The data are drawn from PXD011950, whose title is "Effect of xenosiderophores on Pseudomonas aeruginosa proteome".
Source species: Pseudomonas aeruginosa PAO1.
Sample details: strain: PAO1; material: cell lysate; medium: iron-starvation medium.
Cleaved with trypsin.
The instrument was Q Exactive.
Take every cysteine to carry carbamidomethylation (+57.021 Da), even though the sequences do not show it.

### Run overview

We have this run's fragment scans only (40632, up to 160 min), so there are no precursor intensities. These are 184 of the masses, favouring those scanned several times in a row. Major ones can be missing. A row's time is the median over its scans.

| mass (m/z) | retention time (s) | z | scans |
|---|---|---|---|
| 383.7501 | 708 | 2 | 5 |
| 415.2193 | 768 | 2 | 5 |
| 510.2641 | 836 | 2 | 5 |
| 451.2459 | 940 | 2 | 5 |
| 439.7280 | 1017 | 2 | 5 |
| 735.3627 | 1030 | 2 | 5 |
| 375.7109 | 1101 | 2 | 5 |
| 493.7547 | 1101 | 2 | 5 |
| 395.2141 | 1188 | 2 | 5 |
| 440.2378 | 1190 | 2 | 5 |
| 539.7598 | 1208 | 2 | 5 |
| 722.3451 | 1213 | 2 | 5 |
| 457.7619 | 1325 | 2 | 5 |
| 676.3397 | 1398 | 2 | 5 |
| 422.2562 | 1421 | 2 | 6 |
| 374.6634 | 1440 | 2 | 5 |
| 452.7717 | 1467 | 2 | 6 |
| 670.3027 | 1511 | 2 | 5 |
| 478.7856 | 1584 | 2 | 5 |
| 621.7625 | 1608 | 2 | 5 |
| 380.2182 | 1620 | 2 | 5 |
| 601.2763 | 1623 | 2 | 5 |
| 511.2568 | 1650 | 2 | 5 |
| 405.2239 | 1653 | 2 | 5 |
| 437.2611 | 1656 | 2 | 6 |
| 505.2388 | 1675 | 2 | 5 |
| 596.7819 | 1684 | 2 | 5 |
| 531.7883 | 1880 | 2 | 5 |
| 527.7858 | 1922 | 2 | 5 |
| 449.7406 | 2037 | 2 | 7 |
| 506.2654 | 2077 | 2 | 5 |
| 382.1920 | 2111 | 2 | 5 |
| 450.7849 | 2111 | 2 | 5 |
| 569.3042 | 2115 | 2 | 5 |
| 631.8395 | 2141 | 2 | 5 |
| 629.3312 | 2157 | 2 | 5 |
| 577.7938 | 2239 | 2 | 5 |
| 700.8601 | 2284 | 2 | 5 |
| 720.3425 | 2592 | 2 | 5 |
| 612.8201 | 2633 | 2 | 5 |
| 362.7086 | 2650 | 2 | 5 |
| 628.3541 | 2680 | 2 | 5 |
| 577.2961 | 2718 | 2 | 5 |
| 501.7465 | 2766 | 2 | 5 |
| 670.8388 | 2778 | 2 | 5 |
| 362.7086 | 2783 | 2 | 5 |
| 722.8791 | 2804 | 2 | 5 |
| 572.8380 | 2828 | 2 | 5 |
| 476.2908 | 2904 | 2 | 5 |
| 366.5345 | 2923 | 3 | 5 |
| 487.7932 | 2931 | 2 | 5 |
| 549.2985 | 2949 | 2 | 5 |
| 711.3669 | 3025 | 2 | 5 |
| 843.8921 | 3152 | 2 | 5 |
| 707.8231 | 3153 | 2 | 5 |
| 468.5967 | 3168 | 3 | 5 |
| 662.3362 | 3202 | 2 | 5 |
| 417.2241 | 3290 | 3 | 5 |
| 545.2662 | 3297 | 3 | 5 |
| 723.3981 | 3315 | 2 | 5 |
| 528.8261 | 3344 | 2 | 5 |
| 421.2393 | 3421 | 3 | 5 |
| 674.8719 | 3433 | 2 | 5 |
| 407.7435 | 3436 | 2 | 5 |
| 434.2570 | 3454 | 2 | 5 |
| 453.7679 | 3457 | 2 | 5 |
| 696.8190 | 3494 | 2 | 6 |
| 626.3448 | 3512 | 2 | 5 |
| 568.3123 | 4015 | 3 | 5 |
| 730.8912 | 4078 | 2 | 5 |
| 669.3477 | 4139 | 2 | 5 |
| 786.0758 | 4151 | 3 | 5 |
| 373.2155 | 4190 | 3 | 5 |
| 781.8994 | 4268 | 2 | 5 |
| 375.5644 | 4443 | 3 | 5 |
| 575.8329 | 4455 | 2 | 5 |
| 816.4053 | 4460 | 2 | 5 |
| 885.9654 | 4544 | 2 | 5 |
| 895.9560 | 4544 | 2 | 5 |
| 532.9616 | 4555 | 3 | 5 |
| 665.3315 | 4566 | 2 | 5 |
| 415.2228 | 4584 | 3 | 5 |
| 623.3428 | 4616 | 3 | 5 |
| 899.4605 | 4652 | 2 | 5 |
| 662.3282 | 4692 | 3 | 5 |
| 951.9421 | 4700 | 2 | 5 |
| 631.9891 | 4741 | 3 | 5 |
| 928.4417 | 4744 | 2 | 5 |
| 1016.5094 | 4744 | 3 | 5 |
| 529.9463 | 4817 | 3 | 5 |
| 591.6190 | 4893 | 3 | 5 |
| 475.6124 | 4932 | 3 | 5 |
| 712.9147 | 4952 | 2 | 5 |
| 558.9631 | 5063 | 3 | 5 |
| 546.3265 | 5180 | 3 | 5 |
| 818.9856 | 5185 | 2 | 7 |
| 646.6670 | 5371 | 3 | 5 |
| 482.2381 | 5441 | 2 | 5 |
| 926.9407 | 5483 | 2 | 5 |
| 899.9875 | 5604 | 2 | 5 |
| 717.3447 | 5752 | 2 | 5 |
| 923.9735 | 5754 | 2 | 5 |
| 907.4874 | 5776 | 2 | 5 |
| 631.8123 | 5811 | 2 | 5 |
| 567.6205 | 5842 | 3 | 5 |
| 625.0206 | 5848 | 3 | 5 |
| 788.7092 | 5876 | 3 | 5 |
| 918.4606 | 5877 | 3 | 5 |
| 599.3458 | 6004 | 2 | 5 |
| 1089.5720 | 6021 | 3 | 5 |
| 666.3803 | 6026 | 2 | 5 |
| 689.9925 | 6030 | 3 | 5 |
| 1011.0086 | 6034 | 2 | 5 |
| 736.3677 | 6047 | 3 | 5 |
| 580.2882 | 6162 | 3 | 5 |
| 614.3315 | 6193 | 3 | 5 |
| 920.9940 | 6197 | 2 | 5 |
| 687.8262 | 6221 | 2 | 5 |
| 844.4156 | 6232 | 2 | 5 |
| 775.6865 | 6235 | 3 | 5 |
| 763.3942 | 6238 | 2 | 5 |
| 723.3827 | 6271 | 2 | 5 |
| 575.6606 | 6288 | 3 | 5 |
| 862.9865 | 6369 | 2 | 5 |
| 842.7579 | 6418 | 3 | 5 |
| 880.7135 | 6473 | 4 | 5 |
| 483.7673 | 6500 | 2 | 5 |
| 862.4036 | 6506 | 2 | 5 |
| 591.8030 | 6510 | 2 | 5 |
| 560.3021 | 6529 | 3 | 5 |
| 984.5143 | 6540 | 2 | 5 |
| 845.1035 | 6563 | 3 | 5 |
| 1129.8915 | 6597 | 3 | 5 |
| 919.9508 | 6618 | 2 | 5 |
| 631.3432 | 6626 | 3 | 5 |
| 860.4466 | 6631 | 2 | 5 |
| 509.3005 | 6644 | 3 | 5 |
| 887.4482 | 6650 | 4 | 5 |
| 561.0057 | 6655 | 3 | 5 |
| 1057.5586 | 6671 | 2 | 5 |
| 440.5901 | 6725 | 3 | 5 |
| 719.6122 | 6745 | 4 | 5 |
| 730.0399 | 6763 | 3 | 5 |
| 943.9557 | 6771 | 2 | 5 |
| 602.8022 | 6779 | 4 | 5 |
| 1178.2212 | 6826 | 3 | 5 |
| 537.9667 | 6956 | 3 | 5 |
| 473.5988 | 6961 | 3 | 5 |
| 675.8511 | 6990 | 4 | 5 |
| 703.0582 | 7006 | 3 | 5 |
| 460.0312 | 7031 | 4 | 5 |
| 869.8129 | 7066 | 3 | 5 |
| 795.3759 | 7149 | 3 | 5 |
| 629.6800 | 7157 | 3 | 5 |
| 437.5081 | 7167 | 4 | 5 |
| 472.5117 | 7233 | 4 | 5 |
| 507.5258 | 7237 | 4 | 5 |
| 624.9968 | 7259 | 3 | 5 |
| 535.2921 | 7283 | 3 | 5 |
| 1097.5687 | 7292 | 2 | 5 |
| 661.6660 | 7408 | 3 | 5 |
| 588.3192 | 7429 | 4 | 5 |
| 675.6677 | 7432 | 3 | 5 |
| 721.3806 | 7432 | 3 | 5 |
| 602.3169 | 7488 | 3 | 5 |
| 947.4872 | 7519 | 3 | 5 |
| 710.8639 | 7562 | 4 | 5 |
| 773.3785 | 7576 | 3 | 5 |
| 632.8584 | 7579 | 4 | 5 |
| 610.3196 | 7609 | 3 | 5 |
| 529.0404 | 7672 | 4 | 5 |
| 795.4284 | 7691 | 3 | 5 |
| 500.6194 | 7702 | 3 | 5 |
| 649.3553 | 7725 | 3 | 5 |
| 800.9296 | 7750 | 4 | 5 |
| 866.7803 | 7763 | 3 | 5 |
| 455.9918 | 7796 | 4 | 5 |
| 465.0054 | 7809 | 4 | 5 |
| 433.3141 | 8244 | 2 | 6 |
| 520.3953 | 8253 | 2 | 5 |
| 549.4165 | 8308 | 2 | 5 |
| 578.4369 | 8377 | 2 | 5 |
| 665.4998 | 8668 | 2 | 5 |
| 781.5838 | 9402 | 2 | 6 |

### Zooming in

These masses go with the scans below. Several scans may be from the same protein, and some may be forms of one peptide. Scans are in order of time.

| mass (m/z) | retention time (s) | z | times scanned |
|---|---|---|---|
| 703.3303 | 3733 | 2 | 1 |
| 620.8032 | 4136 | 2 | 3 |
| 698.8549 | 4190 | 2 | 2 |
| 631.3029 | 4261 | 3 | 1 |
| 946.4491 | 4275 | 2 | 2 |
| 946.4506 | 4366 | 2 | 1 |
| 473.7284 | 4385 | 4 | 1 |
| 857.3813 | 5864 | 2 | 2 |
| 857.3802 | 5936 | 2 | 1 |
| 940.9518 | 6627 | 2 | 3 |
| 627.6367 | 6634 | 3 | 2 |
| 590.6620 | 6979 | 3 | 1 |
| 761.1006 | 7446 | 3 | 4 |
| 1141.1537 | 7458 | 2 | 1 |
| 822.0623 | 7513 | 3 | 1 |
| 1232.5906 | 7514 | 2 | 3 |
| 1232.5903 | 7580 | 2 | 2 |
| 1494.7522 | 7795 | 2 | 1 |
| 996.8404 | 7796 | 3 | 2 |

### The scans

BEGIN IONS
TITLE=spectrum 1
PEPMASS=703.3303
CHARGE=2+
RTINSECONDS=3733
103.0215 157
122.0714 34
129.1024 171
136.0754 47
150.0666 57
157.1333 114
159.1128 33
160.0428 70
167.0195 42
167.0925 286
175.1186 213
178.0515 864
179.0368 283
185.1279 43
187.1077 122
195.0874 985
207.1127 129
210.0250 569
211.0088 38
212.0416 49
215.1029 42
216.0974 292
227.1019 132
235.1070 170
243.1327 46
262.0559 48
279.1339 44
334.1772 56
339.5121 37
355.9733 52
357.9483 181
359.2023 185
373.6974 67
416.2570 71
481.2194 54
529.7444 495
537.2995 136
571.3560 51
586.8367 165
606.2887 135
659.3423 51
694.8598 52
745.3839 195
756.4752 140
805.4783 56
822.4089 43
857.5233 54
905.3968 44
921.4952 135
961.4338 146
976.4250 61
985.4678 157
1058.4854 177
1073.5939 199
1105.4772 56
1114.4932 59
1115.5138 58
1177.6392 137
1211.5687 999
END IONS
Ion assignments: y1 = 175.1186 | y4 = 416.2570 | y6 = 659.3423 | y7 = 822.4089 | y8 = 985.4678 | y10 = 1211.5687 | y10²⁺ = 606.2887 | b2 = 195.0874 | a2 = 167.0925 | immonium Y = 136.0754
Shortlist: {"GHPEYYQDVAAR": "99%"}
Source protein: Cysteine synthase B (PA0399, Q9I6A1)
Looks chimeric with: AYVSETGKIVPSR, 2+, precursor 703.89. Ions: b2 = 235.1070 | b3 = 334.1772 | y3 = 359.2023 | y5 = 571.3560 | y7 = 756.4752 | y8 = 857.5233 | y10 = 1073.5939

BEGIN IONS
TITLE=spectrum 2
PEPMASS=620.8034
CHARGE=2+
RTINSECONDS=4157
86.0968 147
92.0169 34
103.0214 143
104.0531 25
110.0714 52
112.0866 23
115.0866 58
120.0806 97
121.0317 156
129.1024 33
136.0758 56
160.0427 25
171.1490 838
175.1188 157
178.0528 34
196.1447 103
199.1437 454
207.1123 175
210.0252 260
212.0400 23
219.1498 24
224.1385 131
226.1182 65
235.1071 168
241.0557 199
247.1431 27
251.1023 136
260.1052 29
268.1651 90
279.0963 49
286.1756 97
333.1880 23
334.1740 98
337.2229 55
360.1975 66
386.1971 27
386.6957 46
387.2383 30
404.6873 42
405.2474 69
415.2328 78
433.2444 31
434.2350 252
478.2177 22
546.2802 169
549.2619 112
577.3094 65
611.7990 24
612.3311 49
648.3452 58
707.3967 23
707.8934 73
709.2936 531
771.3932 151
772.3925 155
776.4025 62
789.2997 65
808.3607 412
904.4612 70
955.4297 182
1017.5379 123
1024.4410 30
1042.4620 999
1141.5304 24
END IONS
Ion assignments: y1 = 175.1188 | y3 = 333.1880 | y4 = 434.2350 | y5 = 549.2619 | y6 = 709.2936 | y7 = 808.3607 | y7²⁺ = 404.6873 | y8 = 955.4297 | y8²⁺ = 478.2177 | y9 = 1042.4620 | y10 = 1141.5304 | b2 = 199.1437 | b3 = 286.1756 | b4 = 433.2444 | b3-H2O = 268.1651 | b4-H2O = 415.2328 | a2 = 171.1490 | a4 = 405.2474 | precursor-H2O²⁺ = 611.7990 | int. SF-CO = 207.1123 | int. FV-CO = 219.1498 | int. SF = 235.1071 | int. FV = 247.1431 | int. VC = 260.1052 | int. VSF = 334.1740 | immonium R-NH3 = 112.0866 | immonium F = 120.0806
Shortlist: {"VVSFVCDTGTR": "99%"}
Source protein: Cysteine synthase B (PA0399, Q9I6A1)
Looks chimeric with: DYMQHNPSNPQWANR, 3+, precursor 619.94. Ions: b2 = 279.0963 | y3 = 360.1975 | y4 = 546.2802 | y6 = 771.3932 | b6 = 789.2997

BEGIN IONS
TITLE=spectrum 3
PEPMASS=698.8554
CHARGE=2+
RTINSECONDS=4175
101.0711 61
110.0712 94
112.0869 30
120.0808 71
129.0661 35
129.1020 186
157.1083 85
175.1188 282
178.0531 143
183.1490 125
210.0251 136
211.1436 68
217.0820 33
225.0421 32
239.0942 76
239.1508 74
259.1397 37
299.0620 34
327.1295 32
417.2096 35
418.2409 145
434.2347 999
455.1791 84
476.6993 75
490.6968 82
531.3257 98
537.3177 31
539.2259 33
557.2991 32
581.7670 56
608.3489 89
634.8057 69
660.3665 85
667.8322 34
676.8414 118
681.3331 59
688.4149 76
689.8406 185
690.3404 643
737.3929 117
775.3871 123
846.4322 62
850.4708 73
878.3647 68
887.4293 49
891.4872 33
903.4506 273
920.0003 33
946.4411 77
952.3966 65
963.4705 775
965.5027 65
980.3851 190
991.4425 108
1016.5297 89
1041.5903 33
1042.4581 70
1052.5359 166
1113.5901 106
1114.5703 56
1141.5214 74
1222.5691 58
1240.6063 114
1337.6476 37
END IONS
Compared with scan 2, the neutral mass is about 156.10 Da heavier. The peaks in common include scan 2's y1, y4, y9 and y10.
Ion assignments: y1 = 175.1188 | y4 = 434.2347 | y9 = 1042.4581 | y10 = 1141.5214 | y11 = 1240.6063 | b6 = 688.4149 | b8 = 963.4705 | b11 = 1222.5691 | y1-H2O = 157.1083 | y2-NH3 = 259.1397 | y4-NH3 = 417.2096 | b2-NH3 = 239.1508 | b8-NH3 = 946.4411 | precursor-H2O²⁺ = 689.8406 | precursor-NH3²⁺ = 690.3404 | int. DT = 217.0820 | immonium R-NH3 = 112.0869 | immonium F = 120.0808
Shortlist: {"RVVSFVCDTGTR": "99%"}
Source protein: Cysteine synthase B (PA0399, Q9I6A1)
Looks chimeric with: GASESDLEASFKR, 2+, precursor 698.84. Ions: b2 = 129.0661 | y5 = 608.3489 | y6 = 737.3929 | y7 = 850.4708 | y8 = 965.5027 | y9 = 1052.5359

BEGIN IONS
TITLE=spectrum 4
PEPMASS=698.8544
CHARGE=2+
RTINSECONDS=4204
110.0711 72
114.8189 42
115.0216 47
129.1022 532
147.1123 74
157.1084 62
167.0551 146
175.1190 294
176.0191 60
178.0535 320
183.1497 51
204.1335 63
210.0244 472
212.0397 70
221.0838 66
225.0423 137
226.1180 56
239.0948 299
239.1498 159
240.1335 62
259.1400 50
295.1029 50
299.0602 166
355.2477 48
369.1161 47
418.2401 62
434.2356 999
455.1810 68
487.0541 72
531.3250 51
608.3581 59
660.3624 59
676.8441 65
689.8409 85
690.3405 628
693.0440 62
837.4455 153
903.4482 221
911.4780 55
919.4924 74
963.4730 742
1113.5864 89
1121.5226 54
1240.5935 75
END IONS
Same precursor as scan 3 and at about the same time. Shared peaks include scan 3's b8, y1, y4 and y11.
Ion assignments: y1 = 175.1190 | y4 = 434.2356 | y11 = 1240.5935 | b3 = 355.2477 | b8 = 963.4730 | b10 = 1121.5226 | y1-H2O = 157.1084 | y2-NH3 = 259.1400 | b2-NH3 = 239.1498 | precursor-H2O²⁺ = 689.8409 | precursor-NH3²⁺ = 690.3405
Shortlist: {"RVVSFVCDTGTR": "90%"}
Source protein: Cysteine synthase B (PA0399, Q9I6A1)

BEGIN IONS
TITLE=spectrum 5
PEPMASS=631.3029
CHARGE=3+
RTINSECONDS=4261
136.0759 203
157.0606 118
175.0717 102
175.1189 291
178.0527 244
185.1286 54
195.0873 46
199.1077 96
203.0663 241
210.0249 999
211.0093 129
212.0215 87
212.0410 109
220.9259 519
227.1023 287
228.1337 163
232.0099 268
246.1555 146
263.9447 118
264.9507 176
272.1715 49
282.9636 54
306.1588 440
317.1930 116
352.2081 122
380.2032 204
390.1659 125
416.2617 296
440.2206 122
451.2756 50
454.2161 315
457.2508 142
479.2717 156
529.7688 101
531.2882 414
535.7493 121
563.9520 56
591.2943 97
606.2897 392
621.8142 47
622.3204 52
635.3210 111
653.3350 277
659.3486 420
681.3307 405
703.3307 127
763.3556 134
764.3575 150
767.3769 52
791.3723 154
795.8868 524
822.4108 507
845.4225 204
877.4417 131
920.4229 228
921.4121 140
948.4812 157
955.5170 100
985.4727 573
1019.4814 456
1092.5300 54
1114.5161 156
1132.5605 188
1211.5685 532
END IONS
Against scan 1, the neutral mass is about 486.24 Da heavier. Recurring here: that scan's y1, y4, y6, y7, y8, y10 and y10²⁺. Moved by the same mass: that scan's b2 to 681.3307 (b7 here).
Ion assignments: y1 = 175.1189 | y2 = 246.1555 | y3 = 317.1930 | y4 = 416.2617 | y5 = 531.2882 | y6 = 659.3486 | y7 = 822.4108 | y8 = 985.4727 | y9 = 1114.5161 | y10 = 1211.5685 | y10²⁺ = 606.2897 | y12²⁺ = 703.3307 | y13²⁺ = 767.3769 | y14²⁺ = 795.8868 | y15²⁺ = 845.4225 | y15³⁺ = 563.9520 | b2 = 203.0663 | b7 = 681.3307 | b9²⁺ = 454.2161 | b10²⁺ = 535.7493 | a2 = 175.0717 | a7 = 653.3350 | int. GH = 195.0873 | int. PE-CO = 199.1077 | int. PE = 227.1023 | int. GKGH = 380.2032 | int. PEY = 390.1659 | immonium Y = 136.0759
Shortlist: {"SDVGKGHPEYYQDVAAR": "99%"}
Source protein: Cysteine synthase B (PA0399, Q9I6A1)

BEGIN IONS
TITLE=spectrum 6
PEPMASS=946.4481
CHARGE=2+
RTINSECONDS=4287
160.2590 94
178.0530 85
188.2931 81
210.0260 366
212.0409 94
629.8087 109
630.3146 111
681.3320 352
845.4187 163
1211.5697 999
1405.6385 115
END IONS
Same neutral mass as scan 5, at another charge and at about the same time. Recurring here: scan 5's b7, y10 and y15²⁺.
Ion assignments: y10 = 1211.5697 | y12 = 1405.6385 | y15²⁺ = 845.4187 | b7 = 681.3320
Shortlist: {"SDVGKGHPEYYQDVAAR": "60%"}
Source protein: Cysteine synthase B (PA0399, Q9I6A1), if the peptide is right

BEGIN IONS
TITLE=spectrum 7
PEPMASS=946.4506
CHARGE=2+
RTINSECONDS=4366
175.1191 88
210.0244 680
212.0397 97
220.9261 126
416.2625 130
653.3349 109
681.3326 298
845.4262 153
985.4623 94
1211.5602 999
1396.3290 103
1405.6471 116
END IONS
The same neutral mass as scan 5, at another charge, but 2 min later. The peaks in common include scan 5's b7, y1, y4, y8, y10 and y15²⁺.
Ion assignments: y1 = 175.1191 | y4 = 416.2625 | y8 = 985.4623 | y10 = 1211.5602 | y12 = 1405.6471 | y15²⁺ = 845.4262 | b7 = 681.3326 | a7 = 653.3349
Shortlist: {"SDVGKGHPEYYQDVAAR": "90%"}
Source protein: Cysteine synthase B (PA0399, Q9I6A1)

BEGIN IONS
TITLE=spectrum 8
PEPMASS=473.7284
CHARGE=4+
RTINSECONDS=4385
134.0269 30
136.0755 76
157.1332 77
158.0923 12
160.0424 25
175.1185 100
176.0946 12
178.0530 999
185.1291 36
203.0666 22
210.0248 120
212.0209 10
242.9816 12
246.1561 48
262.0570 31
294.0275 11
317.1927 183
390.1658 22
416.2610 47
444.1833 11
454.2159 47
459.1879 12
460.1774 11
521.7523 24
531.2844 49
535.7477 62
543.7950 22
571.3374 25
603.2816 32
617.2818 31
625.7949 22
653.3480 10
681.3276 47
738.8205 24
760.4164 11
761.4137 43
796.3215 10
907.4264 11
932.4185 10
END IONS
The same neutral mass as scan 7, in a different charge state and at about the same time. The peaks in common include scan 7's b7, y1 and y4.
Ion assignments: y1 = 175.1185 | y2 = 246.1561 | y3 = 317.1927 | y4 = 416.2610 | y5 = 531.2844 | b2 = 203.0666 | b7 = 681.3276 | b9 = 907.4264 | b9²⁺ = 454.2159 | b10²⁺ = 535.7477 | b11²⁺ = 617.2818 | b13²⁺ = 738.8205 | y1-NH3 = 158.0923 | int. PEY = 390.1658 | immonium Y = 136.0755
Shortlist: {"SDVGKGHPEYYQDVAAR": "99%"}
Source protein: Cysteine synthase B (PA0399, Q9I6A1)

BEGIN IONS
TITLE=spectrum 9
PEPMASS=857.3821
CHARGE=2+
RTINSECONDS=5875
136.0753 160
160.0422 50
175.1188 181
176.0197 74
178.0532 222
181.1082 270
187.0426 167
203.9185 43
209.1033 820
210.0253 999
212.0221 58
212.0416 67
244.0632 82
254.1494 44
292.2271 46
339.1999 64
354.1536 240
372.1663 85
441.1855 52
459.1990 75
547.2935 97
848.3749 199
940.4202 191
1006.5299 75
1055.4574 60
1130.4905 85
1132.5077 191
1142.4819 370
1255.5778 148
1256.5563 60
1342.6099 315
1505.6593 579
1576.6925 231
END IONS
Ion assignments: y1 = 175.1188 | y8 = 940.4202 | y9 = 1055.4574 | y10 = 1142.4819 | y11 = 1255.5778 | y12 = 1342.6099 | y13 = 1505.6593 | y14 = 1576.6925 | b2 = 209.1033 | b3 = 372.1663 | b4 = 459.1990 | b3-H2O = 354.1536 | b4-H2O = 441.1855 | a2 = 181.1082 | precursor-H2O²⁺ = 848.3749 | immonium Y = 136.0753
Shortlist: {"HAYSISDEESFAMAR": "99%"}
Source protein: Cysteine synthase B (PA0399, Q9I6A1)

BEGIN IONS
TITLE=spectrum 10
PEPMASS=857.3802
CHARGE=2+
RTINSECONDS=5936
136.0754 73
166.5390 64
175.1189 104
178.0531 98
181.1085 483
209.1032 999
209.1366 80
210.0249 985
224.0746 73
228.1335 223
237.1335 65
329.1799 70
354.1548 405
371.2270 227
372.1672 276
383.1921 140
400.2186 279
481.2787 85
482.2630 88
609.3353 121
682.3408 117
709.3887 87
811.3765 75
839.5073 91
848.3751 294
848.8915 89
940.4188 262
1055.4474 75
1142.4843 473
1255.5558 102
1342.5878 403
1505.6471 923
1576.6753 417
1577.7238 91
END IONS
The same precursor as scan 9. Recurring here: that scan's y1, y8, y9, y10, y11, y12, y13 and y14.
Ion assignments: y1 = 175.1189 | y6 = 682.3408 | y7 = 811.3765 | y8 = 940.4188 | y9 = 1055.4474 | y10 = 1142.4843 | y11 = 1255.5558 | y12 = 1342.5878 | y13 = 1505.6471 | y14 = 1576.6753 | b2 = 209.1032 | b3 = 372.1672 | b3-H2O = 354.1548 | a2 = 181.1085 | precursor-H2O²⁺ = 848.3751 | immonium Y = 136.0754
Shortlist: {"HAYSISDEESFAMAR": "99%"}
Source protein: Cysteine synthase B (PA0399, Q9I6A1)

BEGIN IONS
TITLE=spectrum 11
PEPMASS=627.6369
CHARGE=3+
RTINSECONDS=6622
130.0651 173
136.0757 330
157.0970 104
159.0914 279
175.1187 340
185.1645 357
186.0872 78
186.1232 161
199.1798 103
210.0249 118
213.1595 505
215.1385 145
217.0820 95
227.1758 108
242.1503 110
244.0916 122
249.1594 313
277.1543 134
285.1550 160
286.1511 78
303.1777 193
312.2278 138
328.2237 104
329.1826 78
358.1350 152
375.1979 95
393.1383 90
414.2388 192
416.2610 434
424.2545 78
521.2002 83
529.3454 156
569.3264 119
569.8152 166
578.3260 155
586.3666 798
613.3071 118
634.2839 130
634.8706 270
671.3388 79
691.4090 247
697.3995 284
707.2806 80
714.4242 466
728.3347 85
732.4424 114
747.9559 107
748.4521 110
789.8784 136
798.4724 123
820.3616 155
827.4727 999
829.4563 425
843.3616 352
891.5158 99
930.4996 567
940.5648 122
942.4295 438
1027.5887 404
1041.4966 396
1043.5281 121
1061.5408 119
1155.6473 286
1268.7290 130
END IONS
Ion assignments: y1 = 175.1187 | y2 = 303.1777 | y3 = 416.2610 | y4 = 529.3454 | y5 = 586.3666 | y6 = 714.4242 | y7 = 829.4563 | y8 = 930.4996 | y9 = 1061.5408 | b2 = 277.1543 | b5 = 634.2839 | b6 = 820.3616 | y2-NH3 = 286.1511 | y6-NH3 = 697.3995 | y9-H2O = 1043.5281 | a2 = 249.1594 | int. NDQ = 358.1350 | int. YND = 393.1383 | int. YNDQ = 521.2002 | immonium Y = 136.0757 | immonium W = 159.0914
Shortlist: {"IYNDQWMTDQGLLQR": "99%"}
Source protein: Cysteine synthase B (PA0399, Q9I6A1)
Looks chimeric with: VGQTLLLQSLPNLKAER, 3+, precursor 627.37. Ions: b2 = 157.0970 | b3 = 285.1550 | y3 = 375.1979 | y7 = 827.4727 | y9 = 1027.5887 | y10 = 1155.6473 | y11 = 1268.7290

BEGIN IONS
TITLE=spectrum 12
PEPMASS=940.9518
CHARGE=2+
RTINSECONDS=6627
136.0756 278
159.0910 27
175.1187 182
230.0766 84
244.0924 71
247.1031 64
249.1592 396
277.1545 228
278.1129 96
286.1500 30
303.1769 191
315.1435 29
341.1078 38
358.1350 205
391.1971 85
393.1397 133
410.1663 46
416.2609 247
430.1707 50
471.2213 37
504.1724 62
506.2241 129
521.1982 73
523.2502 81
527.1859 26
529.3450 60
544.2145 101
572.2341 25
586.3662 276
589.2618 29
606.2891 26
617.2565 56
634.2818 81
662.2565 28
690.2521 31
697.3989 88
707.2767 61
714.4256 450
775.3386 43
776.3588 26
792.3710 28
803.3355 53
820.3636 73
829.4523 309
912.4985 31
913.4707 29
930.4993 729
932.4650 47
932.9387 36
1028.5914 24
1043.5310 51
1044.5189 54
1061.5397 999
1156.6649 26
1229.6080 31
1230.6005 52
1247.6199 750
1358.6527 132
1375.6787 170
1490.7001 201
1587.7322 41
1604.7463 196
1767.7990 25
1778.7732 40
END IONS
The same neutral mass as scan 11, at another charge and at about the same time. Shared peaks include scan 11's y2, y3, y4, y5, y6, y7, y8 and y9.
Ion assignments: y1 = 175.1187 | y2 = 303.1769 | y3 = 416.2609 | y4 = 529.3450 | y5 = 586.3662 | y6 = 714.4256 | y7 = 829.4523 | y8 = 930.4993 | y9 = 1061.5397 | y10 = 1247.6199 | y11 = 1375.6787 | y12 = 1490.7001 | y13 = 1604.7463 | y14 = 1767.7990 | b2 = 277.1545 | b3 = 391.1971 | b4 = 506.2241 | b5 = 634.2818 | b6 = 820.3636 | y2-NH3 = 286.1500 | y6-NH3 = 697.3989 | y8-NH3 = 913.4707 | y9-H2O = 1043.5310 | y9-NH3 = 1044.5189 | y10-H2O = 1229.6080 | y10-NH3 = 1230.6005 | y11-NH3 = 1358.6527 | y13-NH3 = 1587.7322 | b5-NH3 = 617.2565 | b6-NH3 = 803.3355 | a2 = 249.1592 | a5 = 606.2891 | a6 = 792.3710 | int. ND = 230.0766 | int. DQ = 244.0924 | int. YN = 278.1129 | int. QW = 315.1435 | int. NDQ = 358.1350 | int. YND = 393.1397 | int. DQW = 430.1707 | int. YNDQ = 521.1982 | int. NDQW = 544.2145 | immonium Y = 136.0756 | immonium W = 159.0910
Shortlist: {"IYNDQWMTDQGLLQR": "99%"}
Source protein: Cysteine synthase B (PA0399, Q9I6A1)

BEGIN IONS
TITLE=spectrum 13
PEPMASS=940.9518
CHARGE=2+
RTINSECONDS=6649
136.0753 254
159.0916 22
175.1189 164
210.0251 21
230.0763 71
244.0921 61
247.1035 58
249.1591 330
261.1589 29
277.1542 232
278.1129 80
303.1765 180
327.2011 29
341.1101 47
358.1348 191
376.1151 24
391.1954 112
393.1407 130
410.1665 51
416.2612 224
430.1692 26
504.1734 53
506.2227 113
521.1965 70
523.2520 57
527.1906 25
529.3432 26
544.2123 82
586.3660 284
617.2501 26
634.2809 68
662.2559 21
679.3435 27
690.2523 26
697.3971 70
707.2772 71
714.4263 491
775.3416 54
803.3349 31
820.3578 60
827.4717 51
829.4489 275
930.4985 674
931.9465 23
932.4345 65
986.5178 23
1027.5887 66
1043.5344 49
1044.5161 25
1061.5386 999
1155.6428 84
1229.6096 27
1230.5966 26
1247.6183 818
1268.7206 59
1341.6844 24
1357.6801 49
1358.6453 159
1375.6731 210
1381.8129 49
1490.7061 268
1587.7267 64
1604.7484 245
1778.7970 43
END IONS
The same precursor as scan 12 and at about the same time. Shared peaks include that scan's y6, y7, y8, y9, y10, y11, y12 and y13.
Ion assignments: y1 = 175.1189 | y2 = 303.1765 | y3 = 416.2612 | y4 = 529.3432 | y5 = 586.3660 | y6 = 714.4263 | y7 = 829.4489 | y8 = 930.4985 | y9 = 1061.5386 | y10 = 1247.6183 | y11 = 1375.6731 | y12 = 1490.7061 | y13 = 1604.7484 | b2 = 277.1542 | b3 = 391.1954 | b4 = 506.2227 | b5 = 634.2809 | b6 = 820.3578 | y6-NH3 = 697.3971 | y9-H2O = 1043.5344 | y9-NH3 = 1044.5161 | y10-H2O = 1229.6096 | y10-NH3 = 1230.5966 | y11-NH3 = 1358.6453 | y11-H2O²⁺ = 679.3435 | y13-NH3 = 1587.7267 | b5-NH3 = 617.2501 | b6-NH3 = 803.3349 | a2 = 249.1591 | precursor-H2O²⁺ = 931.9465 | precursor-NH3²⁺ = 932.4345 | int. ND = 230.0763 | int. DQ = 244.0921 | int. YN = 278.1129 | int. NDQ = 358.1348 | int. YND = 393.1407 | int. DQW = 430.1692 | int. YNDQ = 521.1965 | int. NDQW = 544.2123 | immonium Y = 136.0753 | immonium W = 159.0916
Shortlist: {"IYNDQWMTDQGLLQR": "99%"}
Source protein: Cysteine synthase B (PA0399, Q9I6A1)

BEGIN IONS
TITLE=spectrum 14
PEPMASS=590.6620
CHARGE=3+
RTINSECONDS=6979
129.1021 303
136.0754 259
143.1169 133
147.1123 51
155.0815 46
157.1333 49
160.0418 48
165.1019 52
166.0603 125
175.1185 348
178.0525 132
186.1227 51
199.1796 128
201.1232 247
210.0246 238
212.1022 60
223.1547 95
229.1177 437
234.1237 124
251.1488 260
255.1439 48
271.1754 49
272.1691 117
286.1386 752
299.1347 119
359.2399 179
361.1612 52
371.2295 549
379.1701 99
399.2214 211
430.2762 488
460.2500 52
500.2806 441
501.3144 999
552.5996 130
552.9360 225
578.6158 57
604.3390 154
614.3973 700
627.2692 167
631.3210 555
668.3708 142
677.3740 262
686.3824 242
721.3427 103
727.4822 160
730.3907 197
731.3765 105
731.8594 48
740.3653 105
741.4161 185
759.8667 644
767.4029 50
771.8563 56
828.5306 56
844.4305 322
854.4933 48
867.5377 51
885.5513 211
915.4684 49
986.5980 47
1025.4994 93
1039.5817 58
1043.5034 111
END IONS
Ion assignments: y1 = 175.1185 | y3 = 359.2399 | y4 = 430.2762 | y5 = 501.3144 | y6 = 614.3973 | y7 = 727.4822 | y8 = 828.5306 | y9 = 885.5513 | y10 = 986.5980 | y15²⁺ = 686.3824 | b2 = 229.1177 | b3 = 286.1386 | b4 = 399.2214 | b12 = 1043.5034 | y2-NH3 = 271.1754 | y9-H2O = 867.5377 | y15-H2O²⁺ = 677.3740 | a2 = 201.1232 | int. PG = 155.0815 | int. PGG = 212.1022 | int. PGGS = 299.1347
Shortlist: {"VEGIPGGSSTGTLLAAALR": "99%"}
Source protein: Cysteine synthase B (PA0399, Q9I6A1)
Looks chimeric with: LKEELQLANVMEVPR, 3+, precursor 590.33. Ions: y2 = 272.1691 | b3 = 371.2295 | y4 = 500.2806 | y5 = 631.3210 | y6 = 730.3907 | b6 = 741.4161 | y7 = 844.4305 | b7 = 854.4933 | y8 = 915.4684 | b9 = 1039.5817

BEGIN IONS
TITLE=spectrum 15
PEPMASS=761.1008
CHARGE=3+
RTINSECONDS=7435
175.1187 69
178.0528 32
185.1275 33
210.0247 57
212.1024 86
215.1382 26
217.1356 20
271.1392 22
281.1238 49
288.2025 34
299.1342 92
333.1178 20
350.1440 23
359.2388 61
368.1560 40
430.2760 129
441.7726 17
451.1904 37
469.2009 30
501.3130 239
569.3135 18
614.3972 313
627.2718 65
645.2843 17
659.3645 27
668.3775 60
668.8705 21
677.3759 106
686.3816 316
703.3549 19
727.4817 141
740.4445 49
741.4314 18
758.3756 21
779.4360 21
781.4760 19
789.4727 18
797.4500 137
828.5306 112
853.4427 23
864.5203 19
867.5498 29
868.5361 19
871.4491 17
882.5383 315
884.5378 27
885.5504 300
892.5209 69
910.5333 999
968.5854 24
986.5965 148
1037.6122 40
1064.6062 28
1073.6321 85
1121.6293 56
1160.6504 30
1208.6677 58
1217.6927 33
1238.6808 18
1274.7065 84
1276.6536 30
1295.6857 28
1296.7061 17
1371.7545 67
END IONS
Against scan 14, this peptide measures about 511.32 Da heavier. Shared peaks include scan 14's y4, y5, y6, y7, y8, y9, y10 and y15²⁺. Shifted by that mass: scan 14's b3 to 797.4500 (b7 here), b4 to 910.5333 (b8 here).
Ion assignments: y1 = 175.1187 | y2 = 288.2025 | y3 = 359.2388 | y4 = 430.2760 | y5 = 501.3130 | y6 = 614.3972 | y7 = 727.4817 | y8 = 828.5306 | y9 = 885.5504 | y10 = 986.5965 | y11 = 1073.6321 | y12 = 1160.6504 | y13 = 1217.6927 | y14 = 1274.7065 | y15 = 1371.7545 | y15²⁺ = 686.3816 | b7 = 797.4500 | b8 = 910.5333 | b10 = 1064.6062 | b11 = 1121.6293 | b12 = 1208.6677 | b13 = 1295.6857 | y10-H2O = 968.5854 | y15-H2O²⁺ = 677.3759 | b7-H2O = 779.4360 | b8-H2O = 892.5209 | a2 = 215.1382 | a8 = 882.5383 | int. LA = 185.1275 | int. PGG = 212.1024 | int. PGGS = 299.1342
Shortlist: {"ELLRVEGIPGGSSTGTLLAAALR": "99%"}
Source protein: Cysteine synthase B (PA0399, Q9I6A1)

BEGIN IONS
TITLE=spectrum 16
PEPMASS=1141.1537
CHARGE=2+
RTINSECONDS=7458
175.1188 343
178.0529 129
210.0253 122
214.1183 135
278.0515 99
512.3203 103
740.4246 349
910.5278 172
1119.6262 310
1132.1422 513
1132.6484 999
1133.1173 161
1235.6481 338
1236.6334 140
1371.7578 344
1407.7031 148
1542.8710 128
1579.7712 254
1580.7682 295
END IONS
Same neutral mass as scan 15, in a different charge state and at about the same time. The peaks in common include scan 15's b8, y1 and y15.
Ion assignments: y1 = 175.1188 | y15 = 1371.7578 | b4 = 512.3203 | b6 = 740.4246 | b8 = 910.5278 | precursor-H2O²⁺ = 1132.1422 | precursor-NH3²⁺ = 1132.6484 | int. AAA = 214.1183
Shortlist: {"ELLRVEGIPGGSSTGTLLAAALR": "60%"}
Source protein: Cysteine synthase B (PA0399, Q9I6A1), if the peptide is right

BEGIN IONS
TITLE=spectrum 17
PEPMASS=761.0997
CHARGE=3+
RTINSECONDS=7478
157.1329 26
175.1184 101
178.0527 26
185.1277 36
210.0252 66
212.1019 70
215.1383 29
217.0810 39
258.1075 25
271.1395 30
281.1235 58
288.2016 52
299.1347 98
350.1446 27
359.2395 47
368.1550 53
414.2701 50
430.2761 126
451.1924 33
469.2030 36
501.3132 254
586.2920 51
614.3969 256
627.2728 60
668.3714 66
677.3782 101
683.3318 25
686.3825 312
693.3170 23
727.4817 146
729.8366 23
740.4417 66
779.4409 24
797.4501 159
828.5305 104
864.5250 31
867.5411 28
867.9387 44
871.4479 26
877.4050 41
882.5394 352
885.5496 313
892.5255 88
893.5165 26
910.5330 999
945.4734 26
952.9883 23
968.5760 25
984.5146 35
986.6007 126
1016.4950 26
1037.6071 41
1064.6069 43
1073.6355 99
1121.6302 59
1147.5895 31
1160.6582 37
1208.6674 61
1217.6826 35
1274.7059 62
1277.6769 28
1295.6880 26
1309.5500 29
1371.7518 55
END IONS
The same precursor as scan 15. Recurring here: scan 15's y9, y10, y11, y12, y13, y14, y15 and y15²⁺.
Ion assignments: y1 = 175.1184 | y2 = 288.2016 | y3 = 359.2395 | y4 = 430.2761 | y5 = 501.3132 | y6 = 614.3969 | y7 = 727.4817 | y8 = 828.5305 | y9 = 885.5496 | y10 = 986.6007 | y11 = 1073.6355 | y12 = 1160.6582 | y13 = 1217.6826 | y14 = 1274.7059 | y15 = 1371.7518 | y15²⁺ = 686.3825 | b7 = 797.4501 | b8 = 910.5330 | b10 = 1064.6069 | b11 = 1121.6302 | b12 = 1208.6674 | b13 = 1295.6880 | y9-H2O = 867.5411 | y15-H2O²⁺ = 677.3782 | b7-H2O = 779.4409 | b8-H2O = 892.5255 | b13-H2O = 1277.6769 | a2 = 215.1383 | a8 = 882.5394 | int. LA-CO = 157.1329 | int. LA = 185.1277 | int. PGG = 212.1019 | int. PGGS = 299.1347
Shortlist: {"ELLRVEGIPGGSSTGTLLAAALR": "99%"}
Source protein: Cysteine synthase B (PA0399, Q9I6A1)

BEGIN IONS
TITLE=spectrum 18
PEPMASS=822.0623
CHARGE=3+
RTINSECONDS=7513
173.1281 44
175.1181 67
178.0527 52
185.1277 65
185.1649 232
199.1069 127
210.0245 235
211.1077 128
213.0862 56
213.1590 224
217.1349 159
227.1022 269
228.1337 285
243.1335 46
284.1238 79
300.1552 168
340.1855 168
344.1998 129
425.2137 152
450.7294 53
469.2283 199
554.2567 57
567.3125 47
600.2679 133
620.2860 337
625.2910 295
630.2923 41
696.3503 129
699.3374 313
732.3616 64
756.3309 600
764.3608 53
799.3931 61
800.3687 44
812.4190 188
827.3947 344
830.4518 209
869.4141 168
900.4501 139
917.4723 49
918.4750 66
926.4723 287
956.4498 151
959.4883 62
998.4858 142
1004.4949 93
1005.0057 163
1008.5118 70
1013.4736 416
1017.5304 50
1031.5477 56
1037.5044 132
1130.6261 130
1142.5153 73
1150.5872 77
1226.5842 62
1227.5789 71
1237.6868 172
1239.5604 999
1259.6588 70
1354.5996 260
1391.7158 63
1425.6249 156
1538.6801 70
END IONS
Ion assignments: y1 = 175.1181 | y3 = 425.2137 | y4 = 554.2567 | y5 = 625.2910 | y6 = 756.3309 | y7 = 869.4141 | y8 = 956.4498 | y9 = 1013.4736 | y10 = 1142.5153 | y11 = 1239.5604 | y11²⁺ = 620.2860 | y12 = 1354.5996 | y13 = 1425.6249 | b2 = 228.1337 | b5 = 567.3125 | b6 = 696.3503 | b7 = 827.3947 | b8 = 926.4723 | b2-NH3 = 211.1077 | int. LA = 185.1277 | int. VL-CO = 185.1649 | int. PE-CO = 199.1069 | int. DP = 213.0862 | int. VL = 213.1590 | int. PE = 227.1022 | int. EL = 243.1335 | int. ADP = 284.1238 | int. LAD = 300.1552 | int. PEL = 340.1855 | int. MVL = 344.1998 | int. PELE = 469.2283 | int. PELEM = 600.2679 | int. PELEMV = 699.3374
Shortlist: {"VQPELEMVLADPEGSIMAEYSR": "99%"}
Source protein: Cysteine synthase B (PA0399, Q9I6A1)

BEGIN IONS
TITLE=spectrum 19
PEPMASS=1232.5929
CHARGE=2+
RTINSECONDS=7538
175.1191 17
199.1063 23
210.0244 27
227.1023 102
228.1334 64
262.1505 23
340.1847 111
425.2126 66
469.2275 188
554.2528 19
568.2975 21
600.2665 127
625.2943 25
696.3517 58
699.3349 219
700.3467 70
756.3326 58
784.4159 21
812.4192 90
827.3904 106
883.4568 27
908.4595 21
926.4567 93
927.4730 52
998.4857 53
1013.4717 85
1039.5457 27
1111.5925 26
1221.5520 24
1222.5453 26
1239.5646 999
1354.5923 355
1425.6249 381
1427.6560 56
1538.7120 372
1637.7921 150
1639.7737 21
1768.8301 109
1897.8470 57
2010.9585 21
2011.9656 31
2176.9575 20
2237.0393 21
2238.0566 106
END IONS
Same neutral mass as scan 18, at another charge and at about the same time. The peaks in common include that scan's y3, y4, y5, y6, y9, y11, y12 and y13.
Ion assignments: y1 = 175.1191 | y2 = 262.1505 | y3 = 425.2126 | y4 = 554.2528 | y5 = 625.2943 | y6 = 756.3326 | y9 = 1013.4717 | y11 = 1239.5646 | y12 = 1354.5923 | y13 = 1425.6249 | y14 = 1538.7120 | y15 = 1637.7921 | y16 = 1768.8301 | y17 = 1897.8470 | y18 = 2010.9585 | y20 = 2237.0393 | b2 = 228.1334 | b6 = 696.3517 | b7 = 827.3904 | b8 = 926.4567 | b9 = 1039.5457 | y11-H2O = 1221.5520 | y11-NH3 = 1222.5453 | b8-H2O = 908.4595 | int. PE-CO = 199.1063 | int. PE = 227.1023 | int. PEL = 340.1847 | int. PELE = 469.2275 | int. PELEM = 600.2665 | int. PELEMV = 699.3349 | y18+i = 2011.9656
Shortlist: {"VQPELEMVLADPEGSIMAEYSR": "99%"}
Source protein: Cysteine synthase B (PA0399, Q9I6A1)

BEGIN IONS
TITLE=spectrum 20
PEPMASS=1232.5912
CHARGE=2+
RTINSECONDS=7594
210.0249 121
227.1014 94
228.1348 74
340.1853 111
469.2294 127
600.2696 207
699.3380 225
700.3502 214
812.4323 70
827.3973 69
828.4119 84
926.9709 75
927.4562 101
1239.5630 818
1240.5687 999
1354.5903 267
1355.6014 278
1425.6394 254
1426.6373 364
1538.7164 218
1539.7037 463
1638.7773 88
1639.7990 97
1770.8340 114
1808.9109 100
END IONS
Same neutral mass as scan 18, at another charge. Recurring here: scan 18's b2, b7, y11, y12 and y13.
Ion assignments: y11 = 1239.5630 | y12 = 1354.5903 | y13 = 1425.6394 | y14 = 1538.7164 | b2 = 228.1348 | b7 = 827.3973 | int. PEL = 340.1853 | int. PELE = 469.2294 | int. PELEM = 600.2696 | int. PELEMV = 699.3380 | y11+i = 1240.5687 | y12+i = 1355.6014 | y13+i = 1426.6373
Shortlist: {"VQPELEMVLADPEGSIMAEYSR": "90%"}
Source protein: Cysteine synthase B (PA0399, Q9I6A1)

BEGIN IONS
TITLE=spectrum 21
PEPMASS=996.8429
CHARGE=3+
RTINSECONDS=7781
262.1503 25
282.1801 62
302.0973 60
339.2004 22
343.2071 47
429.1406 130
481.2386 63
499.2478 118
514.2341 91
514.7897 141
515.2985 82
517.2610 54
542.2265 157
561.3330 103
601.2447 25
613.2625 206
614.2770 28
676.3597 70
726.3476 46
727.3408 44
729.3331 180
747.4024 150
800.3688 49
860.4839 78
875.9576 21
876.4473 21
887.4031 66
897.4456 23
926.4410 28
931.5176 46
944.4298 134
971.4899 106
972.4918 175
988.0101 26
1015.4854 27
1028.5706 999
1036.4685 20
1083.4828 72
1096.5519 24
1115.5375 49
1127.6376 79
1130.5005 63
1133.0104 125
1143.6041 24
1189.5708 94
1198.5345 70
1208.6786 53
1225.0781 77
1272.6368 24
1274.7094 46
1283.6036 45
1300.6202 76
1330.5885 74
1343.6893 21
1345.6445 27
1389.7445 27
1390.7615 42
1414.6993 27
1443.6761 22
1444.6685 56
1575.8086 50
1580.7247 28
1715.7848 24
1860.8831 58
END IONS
Ion assignments: y5 = 561.3330 | y6 = 676.3597 | y7 = 747.4024 | y8 = 860.4839 | y9 = 931.5176 | y10 = 1028.5706 | y10²⁺ = 514.7897 | y11 = 1127.6376 | y12 = 1274.7094 | y13 = 1389.7445 | y15 = 1575.8086 | b6 = 517.2610 | b10 = 944.4298 | b11 = 1015.4854 | b14 = 1300.6202 | y3-H2O = 343.2071 | b6-H2O = 499.2478 | b10-H2O = 926.4410 | b12-H2O = 1096.5519 | int. PAI = 282.1801 | int. GED = 302.0973
Shortlist: {"SGTLGTPGSWAVEGIGEDFVPAIADLSSVR": "90%"}
Source protein: Cysteine synthase B (PA0399, Q9I6A1)

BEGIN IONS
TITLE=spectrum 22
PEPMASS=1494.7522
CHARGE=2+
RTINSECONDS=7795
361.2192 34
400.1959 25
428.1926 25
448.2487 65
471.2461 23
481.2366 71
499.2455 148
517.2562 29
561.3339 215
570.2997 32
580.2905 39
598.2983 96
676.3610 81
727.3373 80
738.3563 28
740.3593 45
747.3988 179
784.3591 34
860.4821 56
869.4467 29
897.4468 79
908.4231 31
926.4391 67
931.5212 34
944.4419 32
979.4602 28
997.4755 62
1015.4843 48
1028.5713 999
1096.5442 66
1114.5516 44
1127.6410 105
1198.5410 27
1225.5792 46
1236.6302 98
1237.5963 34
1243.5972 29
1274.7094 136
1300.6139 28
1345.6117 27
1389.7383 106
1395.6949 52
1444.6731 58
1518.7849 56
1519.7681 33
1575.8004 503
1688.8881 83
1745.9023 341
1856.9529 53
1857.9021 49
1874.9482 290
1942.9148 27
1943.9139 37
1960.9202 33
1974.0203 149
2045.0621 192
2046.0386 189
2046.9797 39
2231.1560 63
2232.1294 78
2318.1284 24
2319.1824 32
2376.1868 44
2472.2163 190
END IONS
Same neutral mass as scan 21, at another charge and at about the same time. Recurring here: scan 21's y7, y8, y9, y10, y11, y12, y13 and y15.
Ion assignments: y3 = 361.2192 | y4 = 448.2487 | y5 = 561.3339 | y6 = 676.3610 | y7 = 747.3988 | y8 = 860.4821 | y9 = 931.5212 | y10 = 1028.5713 | y11 = 1127.6410 | y12 = 1274.7094 | y13 = 1389.7383 | y14 = 1518.7849 | y15 = 1575.8004 | y16 = 1688.8881 | y17 = 1745.9023 | y18 = 1874.9482 | y19 = 1974.0203 | y20 = 2045.0621 | y21 = 2231.1560 | y24 = 2472.2163 | y24²⁺ = 1236.6302 | b6 = 517.2562 | b10 = 944.4419 | b11 = 1015.4843 | b12 = 1114.5516 | b13 = 1243.5972 | b14 = 1300.6139 | b20 = 1960.9202 | y18-H2O = 1856.9529 | y18-NH3 = 1857.9021 | b6-H2O = 499.2455 | b9-H2O = 740.3593 | b10-H2O = 926.4391 | b11-H2O = 997.4755 | b12-H2O = 1096.5442 | b13-H2O = 1225.5792 | b15-H2O = 1395.6949 | b20-H2O = 1942.9148 | int. PGSW = 428.1926 | int. PGSWAV = 598.2983 | b20-H2O+i = 1943.9139
Shortlist: {"SGTLGTPGSWAVEGIGEDFVPAIADLSSVR": "99%"}
Source protein: Cysteine synthase B (PA0399, Q9I6A1)

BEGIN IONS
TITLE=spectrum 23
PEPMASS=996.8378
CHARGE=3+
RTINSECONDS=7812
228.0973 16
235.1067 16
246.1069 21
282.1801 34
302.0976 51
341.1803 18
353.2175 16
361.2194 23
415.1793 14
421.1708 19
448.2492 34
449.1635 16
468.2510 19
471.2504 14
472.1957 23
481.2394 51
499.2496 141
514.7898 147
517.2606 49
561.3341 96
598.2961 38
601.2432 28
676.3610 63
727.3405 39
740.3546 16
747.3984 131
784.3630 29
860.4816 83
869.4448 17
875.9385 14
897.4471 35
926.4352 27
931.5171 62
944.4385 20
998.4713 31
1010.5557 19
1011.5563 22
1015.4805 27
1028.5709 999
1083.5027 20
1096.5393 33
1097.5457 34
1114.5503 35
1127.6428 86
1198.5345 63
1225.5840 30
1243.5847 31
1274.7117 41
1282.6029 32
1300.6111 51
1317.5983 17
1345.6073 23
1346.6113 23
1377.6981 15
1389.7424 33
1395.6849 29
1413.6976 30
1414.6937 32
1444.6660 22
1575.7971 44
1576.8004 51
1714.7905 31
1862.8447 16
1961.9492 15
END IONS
The same neutral mass as scan 22, in a different charge state and at about the same time. Recurring here: that scan's y7, y8, y9, y10, y11, y12, y13 and y15.
Ion assignments: y3 = 361.2194 | y4 = 448.2492 | y5 = 561.3341 | y6 = 676.3610 | y7 = 747.3984 | y8 = 860.4816 | y9 = 931.5171 | y10 = 1028.5709 | y10²⁺ = 514.7898 | y11 = 1127.6428 | y12 = 1274.7117 | y13 = 1389.7424 | y15 = 1575.7971 | b3 = 246.1069 | b6 = 517.2606 | b10 = 944.4385 | b11 = 1015.4805 | b12 = 1114.5503 | b13 = 1243.5847 | b14 = 1300.6111 | b15 = 1413.6976 | b18 = 1714.7905 | y10-H2O = 1010.5557 | b3-H2O = 228.0973 | b4-H2O = 341.1803 | b6-H2O = 499.2496 | b9-H2O = 740.3546 | b10-H2O = 926.4352 | b12-H2O = 1096.5393 | b13-H2O = 1225.5840 | b14-H2O = 1282.6029 | b15-H2O = 1395.6849 | int. PAI = 282.1801 | int. GED = 302.0976 | int. PAIA = 353.2175 | int. IGED = 415.1793 | int. GEDF = 449.1635 | int. PGSWAV = 598.2961 | y10-H2O+i = 1011.5563 | b12-H2O+i = 1097.5457 | b15+i = 1414.6937 | y15+i = 1576.8004
Shortlist: {"SGTLGTPGSWAVEGIGEDFVPAIADLSSVR": "99%"}
Source protein: Cysteine synthase B (PA0399, Q9I6A1)

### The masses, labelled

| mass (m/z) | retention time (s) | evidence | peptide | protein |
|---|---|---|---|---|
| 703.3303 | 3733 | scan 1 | GHPEYYQDVAAR | Cysteine synthase B (Q9I6A1) |
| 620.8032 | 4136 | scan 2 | VVSFVCDTGTR | Cysteine synthase B (Q9I6A1) |
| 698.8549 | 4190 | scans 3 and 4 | RVVSFVCDTGTR | Cysteine synthase B (Q9I6A1) |
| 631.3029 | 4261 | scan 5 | SDVGKGHPEYYQDVAAR | Cysteine synthase B (Q9I6A1) |
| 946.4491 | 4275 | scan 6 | SDVGKGHPEYYQDVAAR (uncertain) | Cysteine synthase B (Q9I6A1), if the peptide is right |
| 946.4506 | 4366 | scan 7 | SDVGKGHPEYYQDVAAR | Cysteine synthase B (Q9I6A1) |
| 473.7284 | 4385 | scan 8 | SDVGKGHPEYYQDVAAR | Cysteine synthase B (Q9I6A1) |
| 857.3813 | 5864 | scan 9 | HAYSISDEESFAMAR | Cysteine synthase B (Q9I6A1) |
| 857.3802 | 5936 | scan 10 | HAYSISDEESFAMAR | Cysteine synthase B (Q9I6A1) |
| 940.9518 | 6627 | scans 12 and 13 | IYNDQWMTDQGLLQR | Cysteine synthase B (Q9I6A1) |
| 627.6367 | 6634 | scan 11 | IYNDQWMTDQGLLQR | Cysteine synthase B (Q9I6A1) |
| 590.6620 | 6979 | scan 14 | VEGIPGGSSTGTLLAAALR | Cysteine synthase B (Q9I6A1) |
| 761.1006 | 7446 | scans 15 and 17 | ELLRVEGIPGGSSTGTLLAAALR | Cysteine synthase B (Q9I6A1) |
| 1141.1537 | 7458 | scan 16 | ELLRVEGIPGGSSTGTLLAAALR (uncertain) | Cysteine synthase B (Q9I6A1), if the peptide is right |
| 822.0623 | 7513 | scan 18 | VQPELEMVLADPEGSIMAEYSR | Cysteine synthase B (Q9I6A1) |
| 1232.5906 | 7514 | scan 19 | VQPELEMVLADPEGSIMAEYSR | Cysteine synthase B (Q9I6A1) |
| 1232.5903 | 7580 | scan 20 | VQPELEMVLADPEGSIMAEYSR | Cysteine synthase B (Q9I6A1) |
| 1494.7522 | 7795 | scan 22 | SGTLGTPGSWAVEGIGEDFVPAIADLSSVR | Cysteine synthase B (Q9I6A1) |
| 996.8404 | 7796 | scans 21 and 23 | SGTLGTPGSWAVEGIGEDFVPAIADLSSVR | Cysteine synthase B (Q9I6A1) |

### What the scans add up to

- Scans 1, 2, 3, 4, 5, 7, 8, 9, 10, 11, 12, 13, 14, 15, 17, 18, 19, 20, 21, 22 and 23: 10 peptides of Cysteine synthase B (PA0399, Q9I6A1). These scans cover residues 119-135, 197-286, 296-307 and 312-326 of its 457 residues. Scans 6 and 16 may belong here too.